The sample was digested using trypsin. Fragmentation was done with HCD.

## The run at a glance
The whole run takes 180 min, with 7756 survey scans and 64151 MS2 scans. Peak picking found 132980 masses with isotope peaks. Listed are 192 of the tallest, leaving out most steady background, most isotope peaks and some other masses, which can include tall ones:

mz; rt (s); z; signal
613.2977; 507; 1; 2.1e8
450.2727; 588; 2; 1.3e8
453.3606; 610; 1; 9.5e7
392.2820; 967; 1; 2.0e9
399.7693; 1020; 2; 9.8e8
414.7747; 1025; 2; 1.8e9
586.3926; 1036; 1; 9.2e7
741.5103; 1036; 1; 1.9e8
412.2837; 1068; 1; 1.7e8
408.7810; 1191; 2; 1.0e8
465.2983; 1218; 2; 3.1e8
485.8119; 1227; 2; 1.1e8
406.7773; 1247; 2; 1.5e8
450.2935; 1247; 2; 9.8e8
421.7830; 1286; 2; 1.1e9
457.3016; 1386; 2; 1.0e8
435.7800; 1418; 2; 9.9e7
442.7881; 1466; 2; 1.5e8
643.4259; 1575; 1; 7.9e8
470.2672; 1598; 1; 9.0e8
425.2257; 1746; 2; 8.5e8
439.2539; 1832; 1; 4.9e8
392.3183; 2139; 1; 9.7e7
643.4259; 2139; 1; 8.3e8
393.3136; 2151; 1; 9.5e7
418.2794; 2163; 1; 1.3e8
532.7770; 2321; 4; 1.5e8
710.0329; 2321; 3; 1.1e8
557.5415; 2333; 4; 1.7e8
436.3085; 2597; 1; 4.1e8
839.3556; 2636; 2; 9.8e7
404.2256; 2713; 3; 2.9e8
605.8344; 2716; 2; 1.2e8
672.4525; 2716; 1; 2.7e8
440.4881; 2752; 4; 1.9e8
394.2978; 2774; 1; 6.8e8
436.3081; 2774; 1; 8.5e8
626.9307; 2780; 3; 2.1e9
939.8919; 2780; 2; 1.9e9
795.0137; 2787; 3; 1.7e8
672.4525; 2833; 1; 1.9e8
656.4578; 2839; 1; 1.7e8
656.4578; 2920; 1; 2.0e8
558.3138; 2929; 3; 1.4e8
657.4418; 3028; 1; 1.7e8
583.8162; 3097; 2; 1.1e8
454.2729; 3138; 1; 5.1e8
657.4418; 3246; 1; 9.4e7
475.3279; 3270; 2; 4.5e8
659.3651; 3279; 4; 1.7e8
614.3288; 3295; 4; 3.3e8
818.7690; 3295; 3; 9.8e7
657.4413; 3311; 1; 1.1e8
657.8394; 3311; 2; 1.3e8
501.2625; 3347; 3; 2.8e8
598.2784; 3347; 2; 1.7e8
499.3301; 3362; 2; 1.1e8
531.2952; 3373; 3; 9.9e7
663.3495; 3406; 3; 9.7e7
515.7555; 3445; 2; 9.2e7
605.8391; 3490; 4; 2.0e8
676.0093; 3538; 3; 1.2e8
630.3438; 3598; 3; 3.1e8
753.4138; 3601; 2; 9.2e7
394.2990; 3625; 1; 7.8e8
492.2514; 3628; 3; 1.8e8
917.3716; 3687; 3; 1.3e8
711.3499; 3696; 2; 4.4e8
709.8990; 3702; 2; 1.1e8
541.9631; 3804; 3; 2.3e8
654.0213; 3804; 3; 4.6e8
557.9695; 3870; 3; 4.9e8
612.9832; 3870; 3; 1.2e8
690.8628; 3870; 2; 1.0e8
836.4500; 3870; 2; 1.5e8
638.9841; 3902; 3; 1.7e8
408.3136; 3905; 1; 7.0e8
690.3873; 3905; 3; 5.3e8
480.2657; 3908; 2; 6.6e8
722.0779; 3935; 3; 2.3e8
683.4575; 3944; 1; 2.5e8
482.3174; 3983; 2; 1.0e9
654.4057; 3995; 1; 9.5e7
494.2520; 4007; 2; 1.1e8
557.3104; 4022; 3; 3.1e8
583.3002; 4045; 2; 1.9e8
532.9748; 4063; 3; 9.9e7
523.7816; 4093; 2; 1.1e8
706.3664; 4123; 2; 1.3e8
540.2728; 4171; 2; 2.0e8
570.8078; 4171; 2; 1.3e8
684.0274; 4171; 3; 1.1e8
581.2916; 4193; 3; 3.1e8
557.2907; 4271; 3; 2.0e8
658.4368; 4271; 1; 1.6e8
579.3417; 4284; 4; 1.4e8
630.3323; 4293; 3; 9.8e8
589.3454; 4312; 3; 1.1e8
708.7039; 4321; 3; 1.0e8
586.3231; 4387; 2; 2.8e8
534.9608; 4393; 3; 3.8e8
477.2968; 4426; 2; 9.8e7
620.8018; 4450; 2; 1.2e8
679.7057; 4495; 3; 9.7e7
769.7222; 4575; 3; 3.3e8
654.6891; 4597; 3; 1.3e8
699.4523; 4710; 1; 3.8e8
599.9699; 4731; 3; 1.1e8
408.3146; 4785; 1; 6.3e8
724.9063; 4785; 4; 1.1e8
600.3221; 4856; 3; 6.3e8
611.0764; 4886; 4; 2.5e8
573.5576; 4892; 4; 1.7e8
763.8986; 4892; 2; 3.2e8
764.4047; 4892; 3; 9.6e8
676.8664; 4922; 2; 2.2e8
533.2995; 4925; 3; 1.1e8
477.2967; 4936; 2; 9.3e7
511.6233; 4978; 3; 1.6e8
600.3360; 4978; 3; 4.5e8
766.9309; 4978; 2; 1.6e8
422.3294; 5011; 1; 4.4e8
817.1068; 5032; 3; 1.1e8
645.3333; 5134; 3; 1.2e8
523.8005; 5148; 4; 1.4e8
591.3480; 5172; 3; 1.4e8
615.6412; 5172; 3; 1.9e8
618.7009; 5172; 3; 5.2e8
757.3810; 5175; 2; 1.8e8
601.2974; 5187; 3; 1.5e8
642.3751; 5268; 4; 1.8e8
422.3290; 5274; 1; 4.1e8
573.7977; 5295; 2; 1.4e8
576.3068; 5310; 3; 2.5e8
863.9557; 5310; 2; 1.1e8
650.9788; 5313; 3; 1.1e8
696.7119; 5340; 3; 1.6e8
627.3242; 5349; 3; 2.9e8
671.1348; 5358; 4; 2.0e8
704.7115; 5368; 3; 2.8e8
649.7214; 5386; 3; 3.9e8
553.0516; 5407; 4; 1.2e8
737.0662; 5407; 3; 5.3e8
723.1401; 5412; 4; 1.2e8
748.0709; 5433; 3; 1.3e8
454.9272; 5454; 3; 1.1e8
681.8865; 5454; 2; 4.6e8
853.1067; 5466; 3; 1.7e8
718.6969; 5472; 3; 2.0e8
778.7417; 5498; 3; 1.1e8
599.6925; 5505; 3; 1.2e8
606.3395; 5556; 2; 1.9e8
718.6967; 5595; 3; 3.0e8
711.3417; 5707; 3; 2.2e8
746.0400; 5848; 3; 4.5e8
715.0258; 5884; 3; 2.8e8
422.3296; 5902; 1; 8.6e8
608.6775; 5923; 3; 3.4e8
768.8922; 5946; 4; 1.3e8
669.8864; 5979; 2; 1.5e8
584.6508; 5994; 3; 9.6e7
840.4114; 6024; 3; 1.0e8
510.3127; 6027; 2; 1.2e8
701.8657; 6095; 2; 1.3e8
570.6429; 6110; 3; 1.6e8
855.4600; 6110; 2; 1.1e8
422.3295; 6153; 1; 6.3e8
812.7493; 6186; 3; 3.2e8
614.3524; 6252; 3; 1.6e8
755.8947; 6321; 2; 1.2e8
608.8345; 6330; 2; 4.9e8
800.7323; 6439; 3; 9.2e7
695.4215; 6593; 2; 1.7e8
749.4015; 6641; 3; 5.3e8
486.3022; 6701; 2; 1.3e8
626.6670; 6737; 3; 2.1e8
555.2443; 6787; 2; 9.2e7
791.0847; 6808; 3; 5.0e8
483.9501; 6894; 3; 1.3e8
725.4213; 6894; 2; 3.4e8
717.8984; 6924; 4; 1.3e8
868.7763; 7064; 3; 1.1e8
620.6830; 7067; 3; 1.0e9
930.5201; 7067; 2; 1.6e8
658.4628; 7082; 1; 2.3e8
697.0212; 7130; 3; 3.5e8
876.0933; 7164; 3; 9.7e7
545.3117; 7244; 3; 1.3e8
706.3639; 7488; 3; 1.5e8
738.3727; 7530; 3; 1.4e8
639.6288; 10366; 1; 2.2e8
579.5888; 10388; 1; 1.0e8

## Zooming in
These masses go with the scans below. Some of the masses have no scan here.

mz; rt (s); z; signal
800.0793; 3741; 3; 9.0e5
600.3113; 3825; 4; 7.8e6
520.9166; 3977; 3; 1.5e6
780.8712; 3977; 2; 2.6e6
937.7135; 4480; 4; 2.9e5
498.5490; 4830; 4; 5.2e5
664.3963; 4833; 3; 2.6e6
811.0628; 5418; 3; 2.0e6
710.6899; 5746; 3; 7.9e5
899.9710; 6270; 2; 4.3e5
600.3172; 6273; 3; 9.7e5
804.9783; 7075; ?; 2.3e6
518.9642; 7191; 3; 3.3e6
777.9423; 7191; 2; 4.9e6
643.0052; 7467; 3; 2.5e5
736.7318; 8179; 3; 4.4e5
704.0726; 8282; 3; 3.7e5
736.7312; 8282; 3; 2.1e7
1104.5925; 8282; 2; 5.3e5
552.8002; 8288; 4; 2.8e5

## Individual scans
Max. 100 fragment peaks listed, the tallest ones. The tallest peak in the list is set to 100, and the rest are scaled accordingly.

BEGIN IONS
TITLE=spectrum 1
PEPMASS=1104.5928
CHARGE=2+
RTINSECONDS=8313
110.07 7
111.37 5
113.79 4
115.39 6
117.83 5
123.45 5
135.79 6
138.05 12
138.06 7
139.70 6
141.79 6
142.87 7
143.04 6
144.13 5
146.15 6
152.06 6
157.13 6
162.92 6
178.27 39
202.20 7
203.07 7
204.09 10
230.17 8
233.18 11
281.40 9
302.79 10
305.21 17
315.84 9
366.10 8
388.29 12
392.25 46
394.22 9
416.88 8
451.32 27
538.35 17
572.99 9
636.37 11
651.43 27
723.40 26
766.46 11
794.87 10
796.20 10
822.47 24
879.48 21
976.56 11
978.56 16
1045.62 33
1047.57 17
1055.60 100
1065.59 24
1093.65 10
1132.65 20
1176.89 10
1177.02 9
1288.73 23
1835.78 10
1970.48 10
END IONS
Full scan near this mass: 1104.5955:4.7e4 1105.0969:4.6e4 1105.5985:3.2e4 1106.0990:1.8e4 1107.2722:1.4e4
Fragment matches:
y1: 451.32
y2: 538.35
y3: 651.43
y4: 766.46
b1: 392.25
b3: 636.37
b4: 723.40
b5: 822.47
b6: 879.48
b7: 978.56
b8: 1065.59
y7-H3PO4: 1045.62
y8-H3PO4: 1132.65
y10-H3PO4: 1288.73
b8-H2O: 1047.57
p-H3PO4^2: 1055.60
whole tag: 305.21
Best hit: (+304.21)-SPFSVGVSPS(+79.97)LDLSK(+304.21) (confidence 98%)

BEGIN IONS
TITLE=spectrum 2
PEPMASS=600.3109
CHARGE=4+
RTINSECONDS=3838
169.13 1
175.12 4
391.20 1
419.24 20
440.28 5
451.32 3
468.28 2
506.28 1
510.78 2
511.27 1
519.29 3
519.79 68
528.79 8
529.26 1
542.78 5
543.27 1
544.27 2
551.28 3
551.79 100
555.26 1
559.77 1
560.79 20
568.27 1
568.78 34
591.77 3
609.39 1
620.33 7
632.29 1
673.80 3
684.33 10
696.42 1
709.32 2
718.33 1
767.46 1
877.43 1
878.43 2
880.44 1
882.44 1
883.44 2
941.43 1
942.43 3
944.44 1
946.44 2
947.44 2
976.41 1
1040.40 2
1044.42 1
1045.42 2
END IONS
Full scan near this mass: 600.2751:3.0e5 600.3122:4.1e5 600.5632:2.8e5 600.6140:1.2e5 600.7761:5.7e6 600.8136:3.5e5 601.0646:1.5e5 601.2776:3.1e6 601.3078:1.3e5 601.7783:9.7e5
Fragment matches:
y1: 451.32
y3: 609.39
y4: 696.42
y5: 767.46
b8^2: 632.29
b10^2: 718.33
b9-H2O^2: 673.80
b10-H2O^2: 709.32
Best hit: (+304.21)-RSSFS(+79.97)EGQTAPVASGTK(+304.21) (confidence 40%) or (+304.21)-RSS(+79.97)FSEGQTAPVASGTK(+304.21) (confidence 15%) or (+304.21)-RSSFSEGQT(+79.97)APVASGTK(+304.21) (confidence 10%) or (+304.21)-RS(+79.97)SFSEGQTAPVASGTK(+304.21) (confidence 10%) or none of these (confidence 25%)

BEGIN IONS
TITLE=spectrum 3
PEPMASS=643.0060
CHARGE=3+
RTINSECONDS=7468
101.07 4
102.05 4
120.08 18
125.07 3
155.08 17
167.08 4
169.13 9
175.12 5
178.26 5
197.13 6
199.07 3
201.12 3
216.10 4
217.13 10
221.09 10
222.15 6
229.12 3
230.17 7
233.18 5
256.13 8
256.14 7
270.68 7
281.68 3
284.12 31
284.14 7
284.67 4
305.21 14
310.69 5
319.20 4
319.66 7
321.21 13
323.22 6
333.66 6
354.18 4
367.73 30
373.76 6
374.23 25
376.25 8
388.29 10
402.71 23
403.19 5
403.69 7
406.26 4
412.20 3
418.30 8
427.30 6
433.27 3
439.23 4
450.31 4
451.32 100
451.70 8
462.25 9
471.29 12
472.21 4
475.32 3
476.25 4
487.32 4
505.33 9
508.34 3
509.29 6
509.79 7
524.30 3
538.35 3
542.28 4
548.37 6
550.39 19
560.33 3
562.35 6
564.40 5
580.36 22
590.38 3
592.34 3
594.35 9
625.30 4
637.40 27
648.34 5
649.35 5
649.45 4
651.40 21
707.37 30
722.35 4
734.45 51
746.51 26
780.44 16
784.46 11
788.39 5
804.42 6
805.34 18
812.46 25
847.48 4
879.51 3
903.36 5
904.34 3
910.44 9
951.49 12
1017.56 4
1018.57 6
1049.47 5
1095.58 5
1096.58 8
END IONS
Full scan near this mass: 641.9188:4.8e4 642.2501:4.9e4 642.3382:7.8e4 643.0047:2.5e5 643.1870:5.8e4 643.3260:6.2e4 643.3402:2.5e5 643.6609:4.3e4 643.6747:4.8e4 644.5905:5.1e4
Fragment matches:
y1: 451.32
y2: 637.40
y2^2: 319.20
y3: 734.45
y3^2: 367.73
y6: 1017.56
y6^2: 509.29
b1: 472.21
b5: 910.44
y2-NH3^2: 310.69
b2-H3PO4: 471.29
b5-H3PO4: 812.46
b8-H3PO4: 1095.58
int(PGE): 284.12
int(PPPF): 439.23
int(PPFPGE): 625.30
imm E: 102.05
imm F: 120.08
whole tag: 305.21
y6^2+i: 509.79
y6+i: 1018.57
Best hit: (+304.21)-S(+79.97)PPPFPGEPWK(+304.21) (confidence 99%)

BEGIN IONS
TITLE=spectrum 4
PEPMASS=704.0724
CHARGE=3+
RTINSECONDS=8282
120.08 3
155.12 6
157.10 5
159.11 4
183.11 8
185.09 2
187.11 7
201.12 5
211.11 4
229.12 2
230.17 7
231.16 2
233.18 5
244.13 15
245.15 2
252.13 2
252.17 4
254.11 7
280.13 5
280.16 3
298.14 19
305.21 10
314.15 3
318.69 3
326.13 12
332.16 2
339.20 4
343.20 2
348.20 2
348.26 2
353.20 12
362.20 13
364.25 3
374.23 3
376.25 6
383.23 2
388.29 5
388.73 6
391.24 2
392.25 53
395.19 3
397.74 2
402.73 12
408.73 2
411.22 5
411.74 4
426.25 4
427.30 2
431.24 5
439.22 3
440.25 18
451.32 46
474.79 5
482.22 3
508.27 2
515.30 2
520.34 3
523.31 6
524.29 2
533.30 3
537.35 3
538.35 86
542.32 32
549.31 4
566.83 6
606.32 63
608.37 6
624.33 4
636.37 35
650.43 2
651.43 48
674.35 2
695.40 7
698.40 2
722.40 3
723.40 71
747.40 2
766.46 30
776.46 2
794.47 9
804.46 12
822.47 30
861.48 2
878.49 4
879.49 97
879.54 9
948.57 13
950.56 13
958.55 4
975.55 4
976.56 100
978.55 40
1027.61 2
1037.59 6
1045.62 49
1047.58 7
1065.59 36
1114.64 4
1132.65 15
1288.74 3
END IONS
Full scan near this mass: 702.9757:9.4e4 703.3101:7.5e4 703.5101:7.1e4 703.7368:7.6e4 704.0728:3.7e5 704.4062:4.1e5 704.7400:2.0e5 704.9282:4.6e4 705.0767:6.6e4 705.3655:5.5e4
Against scan 1, this peptide measures about 97.98 Da lighter. The peaks in common include that scan's b5, b6, b7, b8, y1, y2, y3 and y4.
Fragment matches:
y1: 451.32
y2: 538.35
y3: 651.43
y4: 766.46
y5: 879.54
y6: 948.57
y6^2: 474.79
y7: 1045.62
y7^2: 523.31
y8: 1132.65
y8^2: 566.83
y10: 1288.74
b1: 392.25
b3: 636.37
b4: 723.40
b5: 822.47
b6: 879.49
b7: 978.55
b8: 1065.59
y2-H2O: 520.34
y7-H2O: 1027.61
y8-H2O: 1114.64
b5-H2O: 804.46
b6-H2O: 861.48
b8-H2O: 1047.58
a1: 364.25
a3: 608.37
a4: 695.40
a5: 794.47
a7: 950.56
a8: 1037.59
p-NH3^3: 698.40
int(S(-18.01)L-CO): 155.12
int(VG): 157.10
int(SV-CO): 159.11
int(S(-18.01)L): 183.11
int(SP): 185.09
int(SV): 187.11
int(LS): 201.12
int(LD): 229.12
int(SVG): 244.13
int(SPS(-18.01)): 254.11
int(S(-18.01)LD-H2O): 280.13
int(PS(-18.01)L): 280.16
int(S(-18.01)LD): 298.14
int(PFS-H2O): 314.15
int(PFS): 332.16
int(SVGV): 343.20
int(PS(-18.01)LD): 395.19
int(S(-18.01)LDL): 411.22
int(PS(-18.01)LDL): 508.27
imm F: 120.08
whole tag: 305.21
Best hit: (+304.21)-SPFSVGVSPS(-18.01)LDLSK(+304.21) (confidence 90%)

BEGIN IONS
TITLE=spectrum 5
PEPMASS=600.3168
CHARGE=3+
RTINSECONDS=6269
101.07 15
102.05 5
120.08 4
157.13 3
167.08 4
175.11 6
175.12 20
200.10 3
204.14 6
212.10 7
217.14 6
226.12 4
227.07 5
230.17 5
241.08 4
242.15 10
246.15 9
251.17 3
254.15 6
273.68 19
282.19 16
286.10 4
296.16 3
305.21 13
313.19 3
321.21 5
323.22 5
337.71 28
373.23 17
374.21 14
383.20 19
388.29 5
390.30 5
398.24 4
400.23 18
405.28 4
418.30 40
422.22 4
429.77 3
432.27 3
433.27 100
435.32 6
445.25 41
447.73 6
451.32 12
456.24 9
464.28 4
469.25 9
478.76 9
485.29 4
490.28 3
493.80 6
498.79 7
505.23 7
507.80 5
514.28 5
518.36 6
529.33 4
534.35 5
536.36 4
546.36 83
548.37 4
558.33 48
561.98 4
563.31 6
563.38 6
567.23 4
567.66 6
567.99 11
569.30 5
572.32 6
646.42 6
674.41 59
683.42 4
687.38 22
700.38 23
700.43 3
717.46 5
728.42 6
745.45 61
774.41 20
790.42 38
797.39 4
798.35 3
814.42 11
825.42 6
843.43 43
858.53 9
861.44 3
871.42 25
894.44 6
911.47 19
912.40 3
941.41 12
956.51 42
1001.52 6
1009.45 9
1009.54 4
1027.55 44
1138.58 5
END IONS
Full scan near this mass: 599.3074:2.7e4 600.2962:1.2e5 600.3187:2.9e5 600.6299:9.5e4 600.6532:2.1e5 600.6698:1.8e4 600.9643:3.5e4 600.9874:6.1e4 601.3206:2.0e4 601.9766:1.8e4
Fragment matches:
y1: 175.12
y2: 246.15
y3: 374.21
y4: 445.25
y5: 558.33
y6: 687.38
y7: 774.41
y8: 941.41
b1: 433.27
b2: 546.36
b3: 674.41
b4: 745.45
b5: 858.53
y8-H3PO4: 843.43
y8-H3PO4^2: 422.22
y9-H3PO4: 956.51
y9-H3PO4^2: 478.76
y10-H3PO4: 1027.55
y10-H3PO4^2: 514.28
b2-NH3: 529.33
b4-NH3: 728.42
a1: 405.28
a2: 518.36
a3: 646.42
a4: 717.46
p-H3PO4^3: 567.66
int(QA): 200.10
int(LQ): 242.15
int(LQA): 313.19
imm Q: 101.07
imm E: 102.05
whole tag: 305.21
p-H3PO4^3+i: 567.99
Best hit: (+304.21)-QLQALS(+79.97)SELAQAR (confidence 99%)

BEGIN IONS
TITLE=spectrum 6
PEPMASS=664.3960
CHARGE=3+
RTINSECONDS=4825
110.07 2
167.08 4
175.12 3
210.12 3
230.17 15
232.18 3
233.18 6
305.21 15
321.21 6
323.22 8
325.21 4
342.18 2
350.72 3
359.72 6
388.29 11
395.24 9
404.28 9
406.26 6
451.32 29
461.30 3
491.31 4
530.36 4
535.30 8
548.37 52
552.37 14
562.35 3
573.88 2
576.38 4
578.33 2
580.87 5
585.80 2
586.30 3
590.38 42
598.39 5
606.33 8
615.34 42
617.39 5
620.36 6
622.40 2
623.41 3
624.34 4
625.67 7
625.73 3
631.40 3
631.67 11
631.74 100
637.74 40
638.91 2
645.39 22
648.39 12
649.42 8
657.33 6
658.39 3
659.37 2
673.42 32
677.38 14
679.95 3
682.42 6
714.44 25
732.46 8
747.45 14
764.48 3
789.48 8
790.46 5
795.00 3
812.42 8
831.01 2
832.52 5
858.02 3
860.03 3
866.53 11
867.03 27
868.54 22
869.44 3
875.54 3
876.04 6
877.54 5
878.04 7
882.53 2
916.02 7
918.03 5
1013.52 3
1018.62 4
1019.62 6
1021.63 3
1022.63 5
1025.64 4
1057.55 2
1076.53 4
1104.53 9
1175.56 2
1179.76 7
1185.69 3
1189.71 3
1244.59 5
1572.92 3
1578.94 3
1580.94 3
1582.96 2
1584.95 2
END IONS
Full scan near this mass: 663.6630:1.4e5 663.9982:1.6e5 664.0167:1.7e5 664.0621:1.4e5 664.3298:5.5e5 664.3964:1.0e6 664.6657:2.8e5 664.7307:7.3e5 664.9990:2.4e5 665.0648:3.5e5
Fragment matches:
y1: 451.32
y2: 548.37
y4: 812.42
b1: 406.26
b2: 535.30
b3: 648.39
b4: 747.45
b5: 1179.76
b5^2: 590.38
b6^2: 638.91
y2-H2O: 530.36
y3-H3PO4: 617.39
y4-H3PO4: 714.44
y5-H3PO4^2: 573.88
y6-H3PO4^2: 623.41
y7-H3PO4^2: 679.95
b7-H3PO4^2: 673.42
p-H3PO4^3: 631.74
p-H2O^3: 658.39
whole tag: 305.21
Best hit: (+304.21)-TEIVK(+304.21)PS(+79.97)PK(+304.21) (confidence 99%)

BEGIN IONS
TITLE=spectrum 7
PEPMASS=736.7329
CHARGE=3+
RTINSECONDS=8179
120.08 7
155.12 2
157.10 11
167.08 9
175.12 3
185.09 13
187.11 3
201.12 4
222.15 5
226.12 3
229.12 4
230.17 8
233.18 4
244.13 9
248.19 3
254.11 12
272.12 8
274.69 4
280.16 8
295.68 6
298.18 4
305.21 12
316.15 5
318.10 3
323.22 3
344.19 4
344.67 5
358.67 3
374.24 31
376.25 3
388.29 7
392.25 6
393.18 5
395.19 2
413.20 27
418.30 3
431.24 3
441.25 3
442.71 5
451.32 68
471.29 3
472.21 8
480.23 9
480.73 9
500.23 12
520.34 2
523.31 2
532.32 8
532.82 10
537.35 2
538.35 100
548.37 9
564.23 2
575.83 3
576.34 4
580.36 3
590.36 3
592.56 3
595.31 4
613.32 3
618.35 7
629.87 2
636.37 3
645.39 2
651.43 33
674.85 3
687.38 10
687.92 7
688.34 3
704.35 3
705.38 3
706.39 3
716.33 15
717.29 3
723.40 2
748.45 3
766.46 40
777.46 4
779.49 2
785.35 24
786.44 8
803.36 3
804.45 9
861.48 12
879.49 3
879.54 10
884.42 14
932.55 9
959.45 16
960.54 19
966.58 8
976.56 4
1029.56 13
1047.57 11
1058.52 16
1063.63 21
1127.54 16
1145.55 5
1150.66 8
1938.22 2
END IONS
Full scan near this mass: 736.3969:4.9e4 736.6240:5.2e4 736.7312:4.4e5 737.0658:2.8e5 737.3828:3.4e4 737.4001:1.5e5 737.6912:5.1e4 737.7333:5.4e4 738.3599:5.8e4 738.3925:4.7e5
Same neutral mass as scan 1, at another charge, but 2 min earlier. A modification may sit on another residue here, which would move the fragments between the two sites. Shared peaks include scan 1's y1, y2, y3 and y4.
Fragment matches:
y1: 451.32
y2: 538.35
y3: 651.43
y4: 766.46
y5: 879.54
y6: 966.58
y7: 1063.63
y7^2: 532.32
y8: 1150.66
y8^2: 575.83
b1: 472.21
b3: 716.33
b4: 803.36
b6: 959.45
b7: 1058.52
b8: 1145.55
y2-H2O: 520.34
y4-H2O: 748.45
y7-H2O^2: 523.31
b2-H3PO4: 471.29
b3-H3PO4: 618.35
b4-H3PO4: 705.38
b4-H2O: 785.35
b5-H3PO4: 804.45
b5-H2O: 884.42
b6-H3PO4: 861.48
b7-H3PO4: 960.54
b8-H3PO4: 1047.57
b8-H2O: 1127.54
a3: 688.34
int(VG): 157.10
int(SP-H2O): 167.08
int(SP): 185.09
int(SV): 187.11
int(SL): 201.12
int(SVG-H2O): 226.12
int(LD): 229.12
int(SVG): 244.13
int(SPS-H2O): 254.11
int(SPS): 272.12
int(PSL-H2O): 280.16
int(PSL): 298.18
int(SLD): 316.15
int(PSLD): 413.20
int(PSLDLS): 613.32
imm F: 120.08
whole tag: 305.21
y7^2+i: 532.82
Best hit: (+304.21)-S(+79.97)PFSVGVSPSLDLSK(+304.21) (confidence 98%)

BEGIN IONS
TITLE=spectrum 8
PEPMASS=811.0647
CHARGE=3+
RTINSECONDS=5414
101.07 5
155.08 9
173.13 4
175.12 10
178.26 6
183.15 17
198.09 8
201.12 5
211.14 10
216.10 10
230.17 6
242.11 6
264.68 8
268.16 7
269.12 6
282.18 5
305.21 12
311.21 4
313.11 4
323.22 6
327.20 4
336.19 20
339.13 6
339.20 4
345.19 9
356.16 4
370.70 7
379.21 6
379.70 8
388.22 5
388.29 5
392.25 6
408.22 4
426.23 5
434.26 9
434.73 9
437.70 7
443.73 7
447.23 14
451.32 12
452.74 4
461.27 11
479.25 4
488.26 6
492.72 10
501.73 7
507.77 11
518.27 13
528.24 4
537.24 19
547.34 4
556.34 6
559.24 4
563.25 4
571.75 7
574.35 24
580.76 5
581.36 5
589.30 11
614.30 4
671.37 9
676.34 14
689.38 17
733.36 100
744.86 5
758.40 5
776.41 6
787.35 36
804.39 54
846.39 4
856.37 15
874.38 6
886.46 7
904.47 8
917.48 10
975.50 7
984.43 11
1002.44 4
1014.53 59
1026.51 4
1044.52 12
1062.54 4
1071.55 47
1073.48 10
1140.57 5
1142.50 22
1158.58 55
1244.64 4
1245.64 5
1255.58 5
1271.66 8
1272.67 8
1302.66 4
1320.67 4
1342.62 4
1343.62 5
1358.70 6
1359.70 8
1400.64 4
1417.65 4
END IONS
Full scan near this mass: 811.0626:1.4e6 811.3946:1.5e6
Fragment matches:
y1: 175.12
y5: 447.23
y6: 518.27
y7: 589.30
y8: 676.34
y9: 733.36
y10: 804.39
y11: 917.48
y12: 1014.53
y12^2: 507.77
y13: 1071.55
y14: 1158.58
y15: 1271.66
y16: 1358.70
b1: 392.25
b2: 559.24
b4: 787.35
b5: 874.38
b6: 1002.44
b7: 1073.48
b11: 1417.65
y14-H2O: 1140.57
b2-H3PO4: 461.27
b3-H3PO4: 574.35
b4-H3PO4: 689.38
b5-H3PO4: 776.41
b5-H2O: 856.37
b6-H3PO4: 904.47
b6-H2O: 984.43
b7-H3PO4: 975.50
b8-H3PO4: 1062.54
b8-H2O: 1142.50
b9-H2O: 1255.58
b10-H2O: 1342.62
a5: 846.39
int(GP): 155.08
int(SL-CO): 173.13
int(PL-CO): 183.15
int(SQ-H2O): 198.09
int(SL): 201.12
int(PL): 211.14
int(SQ): 216.10
int(SGP): 242.11
int(GPL): 268.16
int(PLA): 282.18
int(GPLA): 339.20
int(PLAGS): 426.23
imm Q: 101.07
whole tag: 305.21
y15+i: 1272.67
b10-H2O+i: 1343.62
y16+i: 1359.70
Best hit: (+304.21)-SS(+79.97)IDSQASLSGPLAGSAAGSGAR (confidence 95%)

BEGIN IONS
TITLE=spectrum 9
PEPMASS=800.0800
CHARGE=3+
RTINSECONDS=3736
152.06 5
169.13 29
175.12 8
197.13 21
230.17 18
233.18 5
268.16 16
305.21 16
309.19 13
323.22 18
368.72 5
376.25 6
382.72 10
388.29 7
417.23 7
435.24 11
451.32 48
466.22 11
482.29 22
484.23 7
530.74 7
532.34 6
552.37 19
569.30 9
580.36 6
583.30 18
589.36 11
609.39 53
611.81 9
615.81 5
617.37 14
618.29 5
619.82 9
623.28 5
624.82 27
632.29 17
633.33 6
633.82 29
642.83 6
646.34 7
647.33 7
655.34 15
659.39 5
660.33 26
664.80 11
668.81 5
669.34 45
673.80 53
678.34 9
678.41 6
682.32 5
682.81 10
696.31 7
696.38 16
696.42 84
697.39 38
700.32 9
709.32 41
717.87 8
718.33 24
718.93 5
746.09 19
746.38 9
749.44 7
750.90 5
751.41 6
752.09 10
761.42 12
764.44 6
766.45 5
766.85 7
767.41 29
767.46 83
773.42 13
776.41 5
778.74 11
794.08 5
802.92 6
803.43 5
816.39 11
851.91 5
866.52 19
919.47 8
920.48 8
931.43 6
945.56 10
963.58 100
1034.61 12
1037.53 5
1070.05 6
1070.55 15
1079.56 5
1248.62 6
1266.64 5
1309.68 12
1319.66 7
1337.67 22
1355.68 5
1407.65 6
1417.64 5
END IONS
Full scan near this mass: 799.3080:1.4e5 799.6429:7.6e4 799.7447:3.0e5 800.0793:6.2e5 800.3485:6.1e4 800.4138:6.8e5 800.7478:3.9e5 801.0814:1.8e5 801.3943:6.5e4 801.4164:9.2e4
Fragment matches:
y1: 451.32
y2: 552.37
y3: 609.39
y4: 696.42
y5: 767.46
y6: 866.52
y7: 963.58
y7^2: 482.29
y8: 1034.61
b8^2: 632.29
b9^2: 682.81
b10^2: 718.33
b11^2: 766.85
b12^2: 816.39
b13^2: 851.91
y4-H2O: 678.41
y5-H2O: 749.44
y7-H2O: 945.56
y16-H3PO4^2: 920.48
b3-H3PO4: 617.37
b3-H3PO4^2: 309.19
b4-H3PO4: 764.44
b4-H3PO4^2: 382.72
b5-H2O: 931.43
b5-H2O^2: 466.22
b6-H2O^2: 530.74
b7-H3PO4: 1037.53
b8-H3PO4^2: 583.30
b8-H2O^2: 623.28
b9-H3PO4: 1266.64
b9-H3PO4^2: 633.82
b9-H2O^2: 673.80
b10-H3PO4: 1337.67
b10-H2O: 1417.64
b10-H3PO4^2: 669.34
b10-H2O^2: 709.32
b11-H3PO4^2: 717.87
b13-H3PO4^2: 802.92
p-H3PO4^3: 767.41
p-H2O^3: 794.08
int(PV-CO): 169.13
int(PV): 197.13
int(APV): 268.16
whole tag: 305.21
Best hit: (+304.21)-RSS(+79.97)FSEGQTAPVASGTK(+304.21) (confidence 65%) or (+304.21)-RS(+79.97)SFSEGQTAPVASGTK(+304.21) (confidence 30%)

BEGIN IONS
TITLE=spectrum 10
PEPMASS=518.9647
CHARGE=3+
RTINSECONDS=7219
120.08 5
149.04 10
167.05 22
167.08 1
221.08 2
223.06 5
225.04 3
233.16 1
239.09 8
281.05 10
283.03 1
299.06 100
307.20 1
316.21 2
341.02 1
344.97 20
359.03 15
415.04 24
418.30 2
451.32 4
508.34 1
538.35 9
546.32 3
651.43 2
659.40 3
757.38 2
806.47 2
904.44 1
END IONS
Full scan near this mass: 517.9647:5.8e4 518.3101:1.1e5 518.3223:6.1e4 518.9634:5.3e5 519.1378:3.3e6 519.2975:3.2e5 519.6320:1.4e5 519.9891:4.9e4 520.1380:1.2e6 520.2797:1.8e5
Fragment matches:
y1: 451.32
y2: 538.35
y3: 651.43
b4: 757.38
b5: 904.44
b3-H3PO4: 546.32
b4-H3PO4: 659.40
b5-H3PO4: 806.47
imm F: 120.08
Best hit: (+304.21)-AS(+79.97)TIFLSK(+304.21) (confidence 55%) or (+304.21)-AST(+79.97)IFLSK(+304.21) (confidence 30%)

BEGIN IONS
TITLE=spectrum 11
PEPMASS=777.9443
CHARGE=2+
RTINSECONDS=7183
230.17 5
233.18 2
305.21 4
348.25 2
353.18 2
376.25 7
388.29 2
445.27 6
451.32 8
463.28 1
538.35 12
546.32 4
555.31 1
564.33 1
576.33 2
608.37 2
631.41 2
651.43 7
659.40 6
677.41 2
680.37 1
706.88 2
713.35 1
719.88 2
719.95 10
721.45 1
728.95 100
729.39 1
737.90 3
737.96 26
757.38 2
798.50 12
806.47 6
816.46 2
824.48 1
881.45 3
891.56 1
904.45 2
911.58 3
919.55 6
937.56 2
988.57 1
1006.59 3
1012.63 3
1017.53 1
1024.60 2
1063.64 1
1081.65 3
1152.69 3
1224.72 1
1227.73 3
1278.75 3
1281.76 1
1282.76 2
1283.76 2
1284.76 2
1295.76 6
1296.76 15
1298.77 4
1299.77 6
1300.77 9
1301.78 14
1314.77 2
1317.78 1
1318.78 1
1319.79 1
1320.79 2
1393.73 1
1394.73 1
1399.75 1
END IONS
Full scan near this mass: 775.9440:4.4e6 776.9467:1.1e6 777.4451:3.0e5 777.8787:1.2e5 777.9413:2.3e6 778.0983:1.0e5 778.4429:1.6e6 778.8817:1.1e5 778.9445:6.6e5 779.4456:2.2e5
Fragment matches:
y1: 451.32
y2: 538.35
y3: 651.43
y4: 798.50
y5: 911.58
y6: 1012.63
b1: 376.25
b4: 757.38
b5: 904.45
b6: 1017.53
y7-H3PO4: 1081.65
b2-H3PO4: 445.27
b3-H3PO4: 546.32
b4-H3PO4: 659.40
b5-H3PO4: 806.47
b6-H3PO4: 919.55
b7-H3PO4: 1006.59
a1: 348.25
a4: 729.39
p-H3PO4^2: 728.95
whole tag: 305.21
Best hit: (+304.21)-AS(+79.97)TIFLSK(+304.21) (confidence 75%) or (+304.21)-AST(+79.97)IFLSK(+304.21) (confidence 20%)

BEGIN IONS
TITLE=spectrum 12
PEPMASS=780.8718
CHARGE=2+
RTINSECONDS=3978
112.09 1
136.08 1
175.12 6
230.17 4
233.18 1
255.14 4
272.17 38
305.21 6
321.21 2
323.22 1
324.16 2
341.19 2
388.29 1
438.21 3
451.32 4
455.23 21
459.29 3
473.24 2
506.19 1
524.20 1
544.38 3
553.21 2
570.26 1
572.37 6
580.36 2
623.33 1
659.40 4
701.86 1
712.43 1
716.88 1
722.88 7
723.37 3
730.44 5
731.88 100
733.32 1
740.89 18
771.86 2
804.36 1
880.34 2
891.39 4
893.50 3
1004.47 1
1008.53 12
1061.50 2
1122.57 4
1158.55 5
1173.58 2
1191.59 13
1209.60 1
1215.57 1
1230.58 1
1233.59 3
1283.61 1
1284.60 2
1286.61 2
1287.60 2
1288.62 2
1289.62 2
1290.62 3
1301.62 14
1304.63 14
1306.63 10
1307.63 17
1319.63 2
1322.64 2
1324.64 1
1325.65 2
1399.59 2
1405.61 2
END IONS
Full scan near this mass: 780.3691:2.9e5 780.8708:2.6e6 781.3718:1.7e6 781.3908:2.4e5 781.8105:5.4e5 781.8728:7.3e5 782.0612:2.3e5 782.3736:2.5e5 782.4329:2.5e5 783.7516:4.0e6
Fragment matches:
y1: 175.12
y2: 272.17
y4: 553.21
b2: 459.29
b3: 572.37
b4: 659.40
b5: 730.44
b6: 893.50
b7: 1008.53
b8: 1122.57
y2-NH3: 255.14
y3-H3PO4: 341.19
y4-H3PO4: 455.23
y5-H3PO4: 570.26
y6-H3PO4: 733.32
y7-H3PO4: 804.36
y8-H3PO4: 891.39
y9-H3PO4: 1004.47
y10-H3PO4: 1061.50
b5-H2O: 712.43
b9-H3PO4: 1191.59
a3: 544.38
p-H3PO4^2: 731.88
p-H2O^2: 771.86
imm R-NH3: 112.09
imm Y: 136.08
whole tag: 305.21
Best hit: (+304.21)-PGLSAYDNS(+79.97)PR (confidence 99%)

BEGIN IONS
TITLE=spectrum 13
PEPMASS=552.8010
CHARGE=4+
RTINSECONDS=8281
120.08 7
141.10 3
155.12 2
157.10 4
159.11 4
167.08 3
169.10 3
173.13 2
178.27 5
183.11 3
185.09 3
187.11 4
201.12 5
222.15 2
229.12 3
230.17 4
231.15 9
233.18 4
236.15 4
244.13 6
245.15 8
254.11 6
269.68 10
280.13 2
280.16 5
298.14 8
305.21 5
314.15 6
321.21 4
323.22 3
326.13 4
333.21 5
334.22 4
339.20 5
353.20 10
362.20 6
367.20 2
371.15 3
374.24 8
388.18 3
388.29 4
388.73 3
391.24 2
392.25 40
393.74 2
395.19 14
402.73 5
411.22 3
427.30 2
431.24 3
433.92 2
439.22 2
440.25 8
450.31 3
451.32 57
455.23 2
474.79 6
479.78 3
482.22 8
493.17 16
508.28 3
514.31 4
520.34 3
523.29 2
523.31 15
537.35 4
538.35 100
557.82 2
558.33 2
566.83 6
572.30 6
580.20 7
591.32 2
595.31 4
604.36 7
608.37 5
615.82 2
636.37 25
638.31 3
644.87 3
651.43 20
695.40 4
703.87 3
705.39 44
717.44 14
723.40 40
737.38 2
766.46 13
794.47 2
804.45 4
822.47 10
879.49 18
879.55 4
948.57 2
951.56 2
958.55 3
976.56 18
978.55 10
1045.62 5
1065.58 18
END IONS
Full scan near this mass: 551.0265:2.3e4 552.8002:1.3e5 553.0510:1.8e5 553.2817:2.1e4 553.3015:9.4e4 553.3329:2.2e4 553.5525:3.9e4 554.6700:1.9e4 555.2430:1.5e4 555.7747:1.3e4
Same neutral mass as scan 7, in a different charge state, but 2 min later. A modification may sit on another residue here, which would move the fragments between the two sites. The peaks in common include that scan's y1, y2, y3, y4 and y5.
Fragment matches:
y1: 451.32
y2: 538.35
y2^2: 269.68
y3: 651.43
y4: 766.46
y5: 879.55
y7^2: 572.30
y8^2: 615.82
b1: 392.25
b3: 636.37
b4: 723.40
b5: 822.47
b6: 879.49
b7: 978.55
b8: 1065.58
y2-H2O: 520.34
y6-H3PO4: 948.57
y6-H3PO4^2: 474.79
y7-H3PO4: 1045.62
y7-H3PO4^2: 523.31
y8-H3PO4^2: 566.83
y10-H3PO4^2: 644.87
b4-H2O: 705.39
b5-H2O: 804.45
a3: 608.37
a4: 695.40
a5: 794.47
int(VG): 157.10
int(SV-CO): 159.11
int(SP-H2O): 167.08
int(SV-H2O): 169.10
int(LS-CO): 173.13
int(LS-H2O): 183.11
int(SP): 185.09
int(SV): 187.11
int(LS): 201.12
int(LD): 229.12
int(SVG): 244.13
int(PS(+79.97)LD): 493.17
imm F: 120.08
whole tag: 305.21
Best hit: (+304.21)-SPFSVGVSPS(+79.97)LDLSK(+304.21) (confidence 99%)

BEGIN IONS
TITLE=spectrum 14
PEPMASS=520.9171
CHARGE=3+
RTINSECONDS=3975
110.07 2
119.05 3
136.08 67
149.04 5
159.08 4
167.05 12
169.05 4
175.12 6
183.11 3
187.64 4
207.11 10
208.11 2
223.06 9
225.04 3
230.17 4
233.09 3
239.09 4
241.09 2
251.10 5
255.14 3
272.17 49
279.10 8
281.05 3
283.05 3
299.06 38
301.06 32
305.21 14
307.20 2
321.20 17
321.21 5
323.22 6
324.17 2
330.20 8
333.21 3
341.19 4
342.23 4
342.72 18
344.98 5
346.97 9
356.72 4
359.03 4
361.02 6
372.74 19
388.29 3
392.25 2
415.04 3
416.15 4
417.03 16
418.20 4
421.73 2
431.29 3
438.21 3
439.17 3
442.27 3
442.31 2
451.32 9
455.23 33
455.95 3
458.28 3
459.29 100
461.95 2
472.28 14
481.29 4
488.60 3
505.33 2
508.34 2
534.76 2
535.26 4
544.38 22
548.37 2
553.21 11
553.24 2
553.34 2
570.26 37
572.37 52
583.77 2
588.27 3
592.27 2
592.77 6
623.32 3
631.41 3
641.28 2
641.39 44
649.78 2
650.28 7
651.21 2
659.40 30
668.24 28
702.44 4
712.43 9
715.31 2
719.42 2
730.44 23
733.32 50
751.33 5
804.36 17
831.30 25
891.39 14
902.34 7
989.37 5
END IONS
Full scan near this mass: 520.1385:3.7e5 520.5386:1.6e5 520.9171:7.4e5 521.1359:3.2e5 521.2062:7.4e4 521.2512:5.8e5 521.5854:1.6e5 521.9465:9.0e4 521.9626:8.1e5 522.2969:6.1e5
The same neutral mass as scan 12, in a different charge state and at about the same time. The peaks in common include that scan's b2, b3, b4, b5, y1, y2 and y4.
Fragment matches:
y1: 175.12
y2: 272.17
y3: 439.17
y4: 553.21
y5: 668.24
y6: 831.30
y6^2: 416.15
y7: 902.34
y8: 989.37
b2: 459.29
b3: 572.37
b4: 659.40
b5: 730.44
y2-NH3: 255.14
y3-H3PO4: 341.19
y4-H3PO4: 455.23
y5-H3PO4: 570.26
y5-NH3: 651.21
y6-H3PO4: 733.32
y7-H3PO4: 804.36
y8-H3PO4: 891.39
b4-H2O: 641.39
b5-H2O: 712.43
a2: 431.29
a3: 544.38
a4: 631.41
a5: 702.44
int(SA): 159.08
int(YD-CO): 251.10
int(YD): 279.10
imm Y: 136.08
whole tag: 305.21
Best hit: (+304.21)-PGLSAYDNS(+79.97)PR (confidence 99%)

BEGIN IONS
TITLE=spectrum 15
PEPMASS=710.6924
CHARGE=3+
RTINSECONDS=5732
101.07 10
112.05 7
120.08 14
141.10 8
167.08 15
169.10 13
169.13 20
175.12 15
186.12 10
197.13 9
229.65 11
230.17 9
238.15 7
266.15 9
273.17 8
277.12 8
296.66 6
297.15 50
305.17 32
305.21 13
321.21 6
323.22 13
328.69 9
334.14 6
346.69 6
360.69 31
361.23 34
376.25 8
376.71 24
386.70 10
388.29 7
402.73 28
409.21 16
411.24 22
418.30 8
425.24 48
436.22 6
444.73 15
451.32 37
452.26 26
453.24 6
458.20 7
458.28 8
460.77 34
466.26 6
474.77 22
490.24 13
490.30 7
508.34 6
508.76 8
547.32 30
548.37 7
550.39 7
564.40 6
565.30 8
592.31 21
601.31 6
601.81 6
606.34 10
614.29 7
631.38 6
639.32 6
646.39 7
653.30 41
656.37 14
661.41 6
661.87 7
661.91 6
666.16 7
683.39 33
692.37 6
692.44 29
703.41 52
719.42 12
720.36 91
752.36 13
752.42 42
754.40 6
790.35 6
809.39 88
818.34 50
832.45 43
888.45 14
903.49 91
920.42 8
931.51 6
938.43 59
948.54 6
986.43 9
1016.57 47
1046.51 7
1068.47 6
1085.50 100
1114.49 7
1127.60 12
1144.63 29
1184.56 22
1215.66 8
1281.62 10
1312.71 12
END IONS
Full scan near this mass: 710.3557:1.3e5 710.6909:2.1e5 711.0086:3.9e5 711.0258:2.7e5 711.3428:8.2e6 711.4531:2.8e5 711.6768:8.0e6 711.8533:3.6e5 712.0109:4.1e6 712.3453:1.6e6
Fragment matches:
y1: 175.12
y4: 490.30
y5: 547.32
y6: 646.39
y7: 703.41
y8: 832.45
y9: 903.49
y10: 1016.57
y11: 1144.63
y12: 1215.66
y13: 1312.71
b1: 376.25
b4: 818.34
b6: 986.43
b7: 1114.49
y11-NH3: 1127.60
b3-H3PO4: 592.31
b4-H3PO4: 720.36
b6-H3PO4: 888.45
a4: 790.35
int(QPA): 297.15
imm Q: 101.07
whole tag: 305.21
Best hit: (+304.21)-AS(+79.97)M(+15.99)QPAQIAEGVGITTR (confidence 99%)

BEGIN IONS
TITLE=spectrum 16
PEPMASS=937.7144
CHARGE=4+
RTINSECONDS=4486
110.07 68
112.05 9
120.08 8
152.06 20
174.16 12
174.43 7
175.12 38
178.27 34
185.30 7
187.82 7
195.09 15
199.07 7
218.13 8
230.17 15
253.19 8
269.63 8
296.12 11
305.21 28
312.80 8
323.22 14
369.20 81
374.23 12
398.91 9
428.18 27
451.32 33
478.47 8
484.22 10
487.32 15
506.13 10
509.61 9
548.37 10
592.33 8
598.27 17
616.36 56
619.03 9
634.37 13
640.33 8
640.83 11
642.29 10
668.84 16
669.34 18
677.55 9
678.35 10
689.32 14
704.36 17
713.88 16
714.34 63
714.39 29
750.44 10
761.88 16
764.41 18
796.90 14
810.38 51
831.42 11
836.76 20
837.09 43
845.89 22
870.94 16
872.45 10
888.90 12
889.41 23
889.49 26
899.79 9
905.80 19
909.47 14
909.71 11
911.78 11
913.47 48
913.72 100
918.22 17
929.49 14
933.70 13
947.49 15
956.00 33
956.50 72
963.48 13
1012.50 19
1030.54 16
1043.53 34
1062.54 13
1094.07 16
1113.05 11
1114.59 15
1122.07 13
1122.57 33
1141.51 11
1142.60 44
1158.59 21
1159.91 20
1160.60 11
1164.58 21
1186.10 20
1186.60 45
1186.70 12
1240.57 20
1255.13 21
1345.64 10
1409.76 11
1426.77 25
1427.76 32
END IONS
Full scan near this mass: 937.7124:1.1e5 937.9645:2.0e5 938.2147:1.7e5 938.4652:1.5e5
Fragment matches:
y1: 175.12
y3: 369.20
y4: 484.22
y6: 642.29
y8: 810.38
y11: 1426.77
y11^2: 713.88
y12^2: 764.41
y16^2: 956.00
y20^2: 1122.07
y22^2: 1186.10
y23^3: 836.76
b3: 714.34
b7: 1141.51
b8: 1240.57
b9^2: 689.32
b14^2: 845.89
b24^3: 1012.50
y16-NH3^2: 947.49
b2-H3PO4: 487.32
b3-H3PO4: 616.36
b6-H3PO4: 929.49
b7-H3PO4: 1043.53
b8-H3PO4: 1142.60
b9-H3PO4^2: 640.33
b10-H3PO4^2: 668.84
b11-H3PO4^2: 704.36
b14-H3PO4^2: 796.90
int(PSEN): 428.18
imm H: 110.07
imm F: 120.08
whole tag: 305.21
b9-H3PO4^2+i: 640.83
b10-H3PO4^2+i: 669.34
y23^3+i: 837.09
y16^2+i: 956.50
y20^2+i: 1122.57
y22^2+i: 1186.60
y11+i: 1427.76
Best hit: (+304.21)-S(+79.97)LEPSENVHGAGGAFPASQTPSK(+304.21)PASADGHR (confidence 99%)

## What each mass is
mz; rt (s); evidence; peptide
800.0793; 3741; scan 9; (+304.21)-RSS(+79.97)FSEGQTAPVASGTK(+304.21) (site uncertain)
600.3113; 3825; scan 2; (+304.21)-RSSFS(+79.97)EGQTAPVASGTK(+304.21) (only a guess)
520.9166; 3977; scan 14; (+304.21)-PGLSAYDNS(+79.97)PR
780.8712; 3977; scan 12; (+304.21)-PGLSAYDNS(+79.97)PR
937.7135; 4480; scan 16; (+304.21)-S(+79.97)LEPSENVHGAGGAFPASQTPSK(+304.21)PASADGHR
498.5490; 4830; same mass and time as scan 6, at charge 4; (+304.21)-TEIVK(+304.21)PS(+79.97)PK(+304.21)
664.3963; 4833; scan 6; (+304.21)-TEIVK(+304.21)PS(+79.97)PK(+304.21)
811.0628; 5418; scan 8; (+304.21)-SS(+79.97)IDSQASLSGPLAGSAAGSGAR
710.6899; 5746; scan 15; (+304.21)-AS(+79.97)M(+15.99)QPAQIAEGVGITTR
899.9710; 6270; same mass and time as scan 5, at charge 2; (+304.21)-QLQALS(+79.97)SELAQAR
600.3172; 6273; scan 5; (+304.21)-QLQALS(+79.97)SELAQAR
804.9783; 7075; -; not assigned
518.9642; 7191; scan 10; (+304.21)-AS(+79.97)TIFLSK(+304.21) (site uncertain)
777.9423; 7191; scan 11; (+304.21)-AS(+79.97)TIFLSK(+304.21) (site uncertain)
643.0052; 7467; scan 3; (+304.21)-S(+79.97)PPPFPGEPWK(+304.21)
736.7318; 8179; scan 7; (+304.21)-S(+79.97)PFSVGVSPSLDLSK(+304.21)
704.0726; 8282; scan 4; (+304.21)-SPFSVGVSPS(-18.01)LDLSK(+304.21)
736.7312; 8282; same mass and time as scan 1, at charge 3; (+304.21)-SPFSVGVSPS(+79.97)LDLSK(+304.21)
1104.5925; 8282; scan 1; (+304.21)-SPFSVGVSPS(+79.97)LDLSK(+304.21)
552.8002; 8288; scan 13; (+304.21)-SPFSVGVSPS(+79.97)LDLSK(+304.21)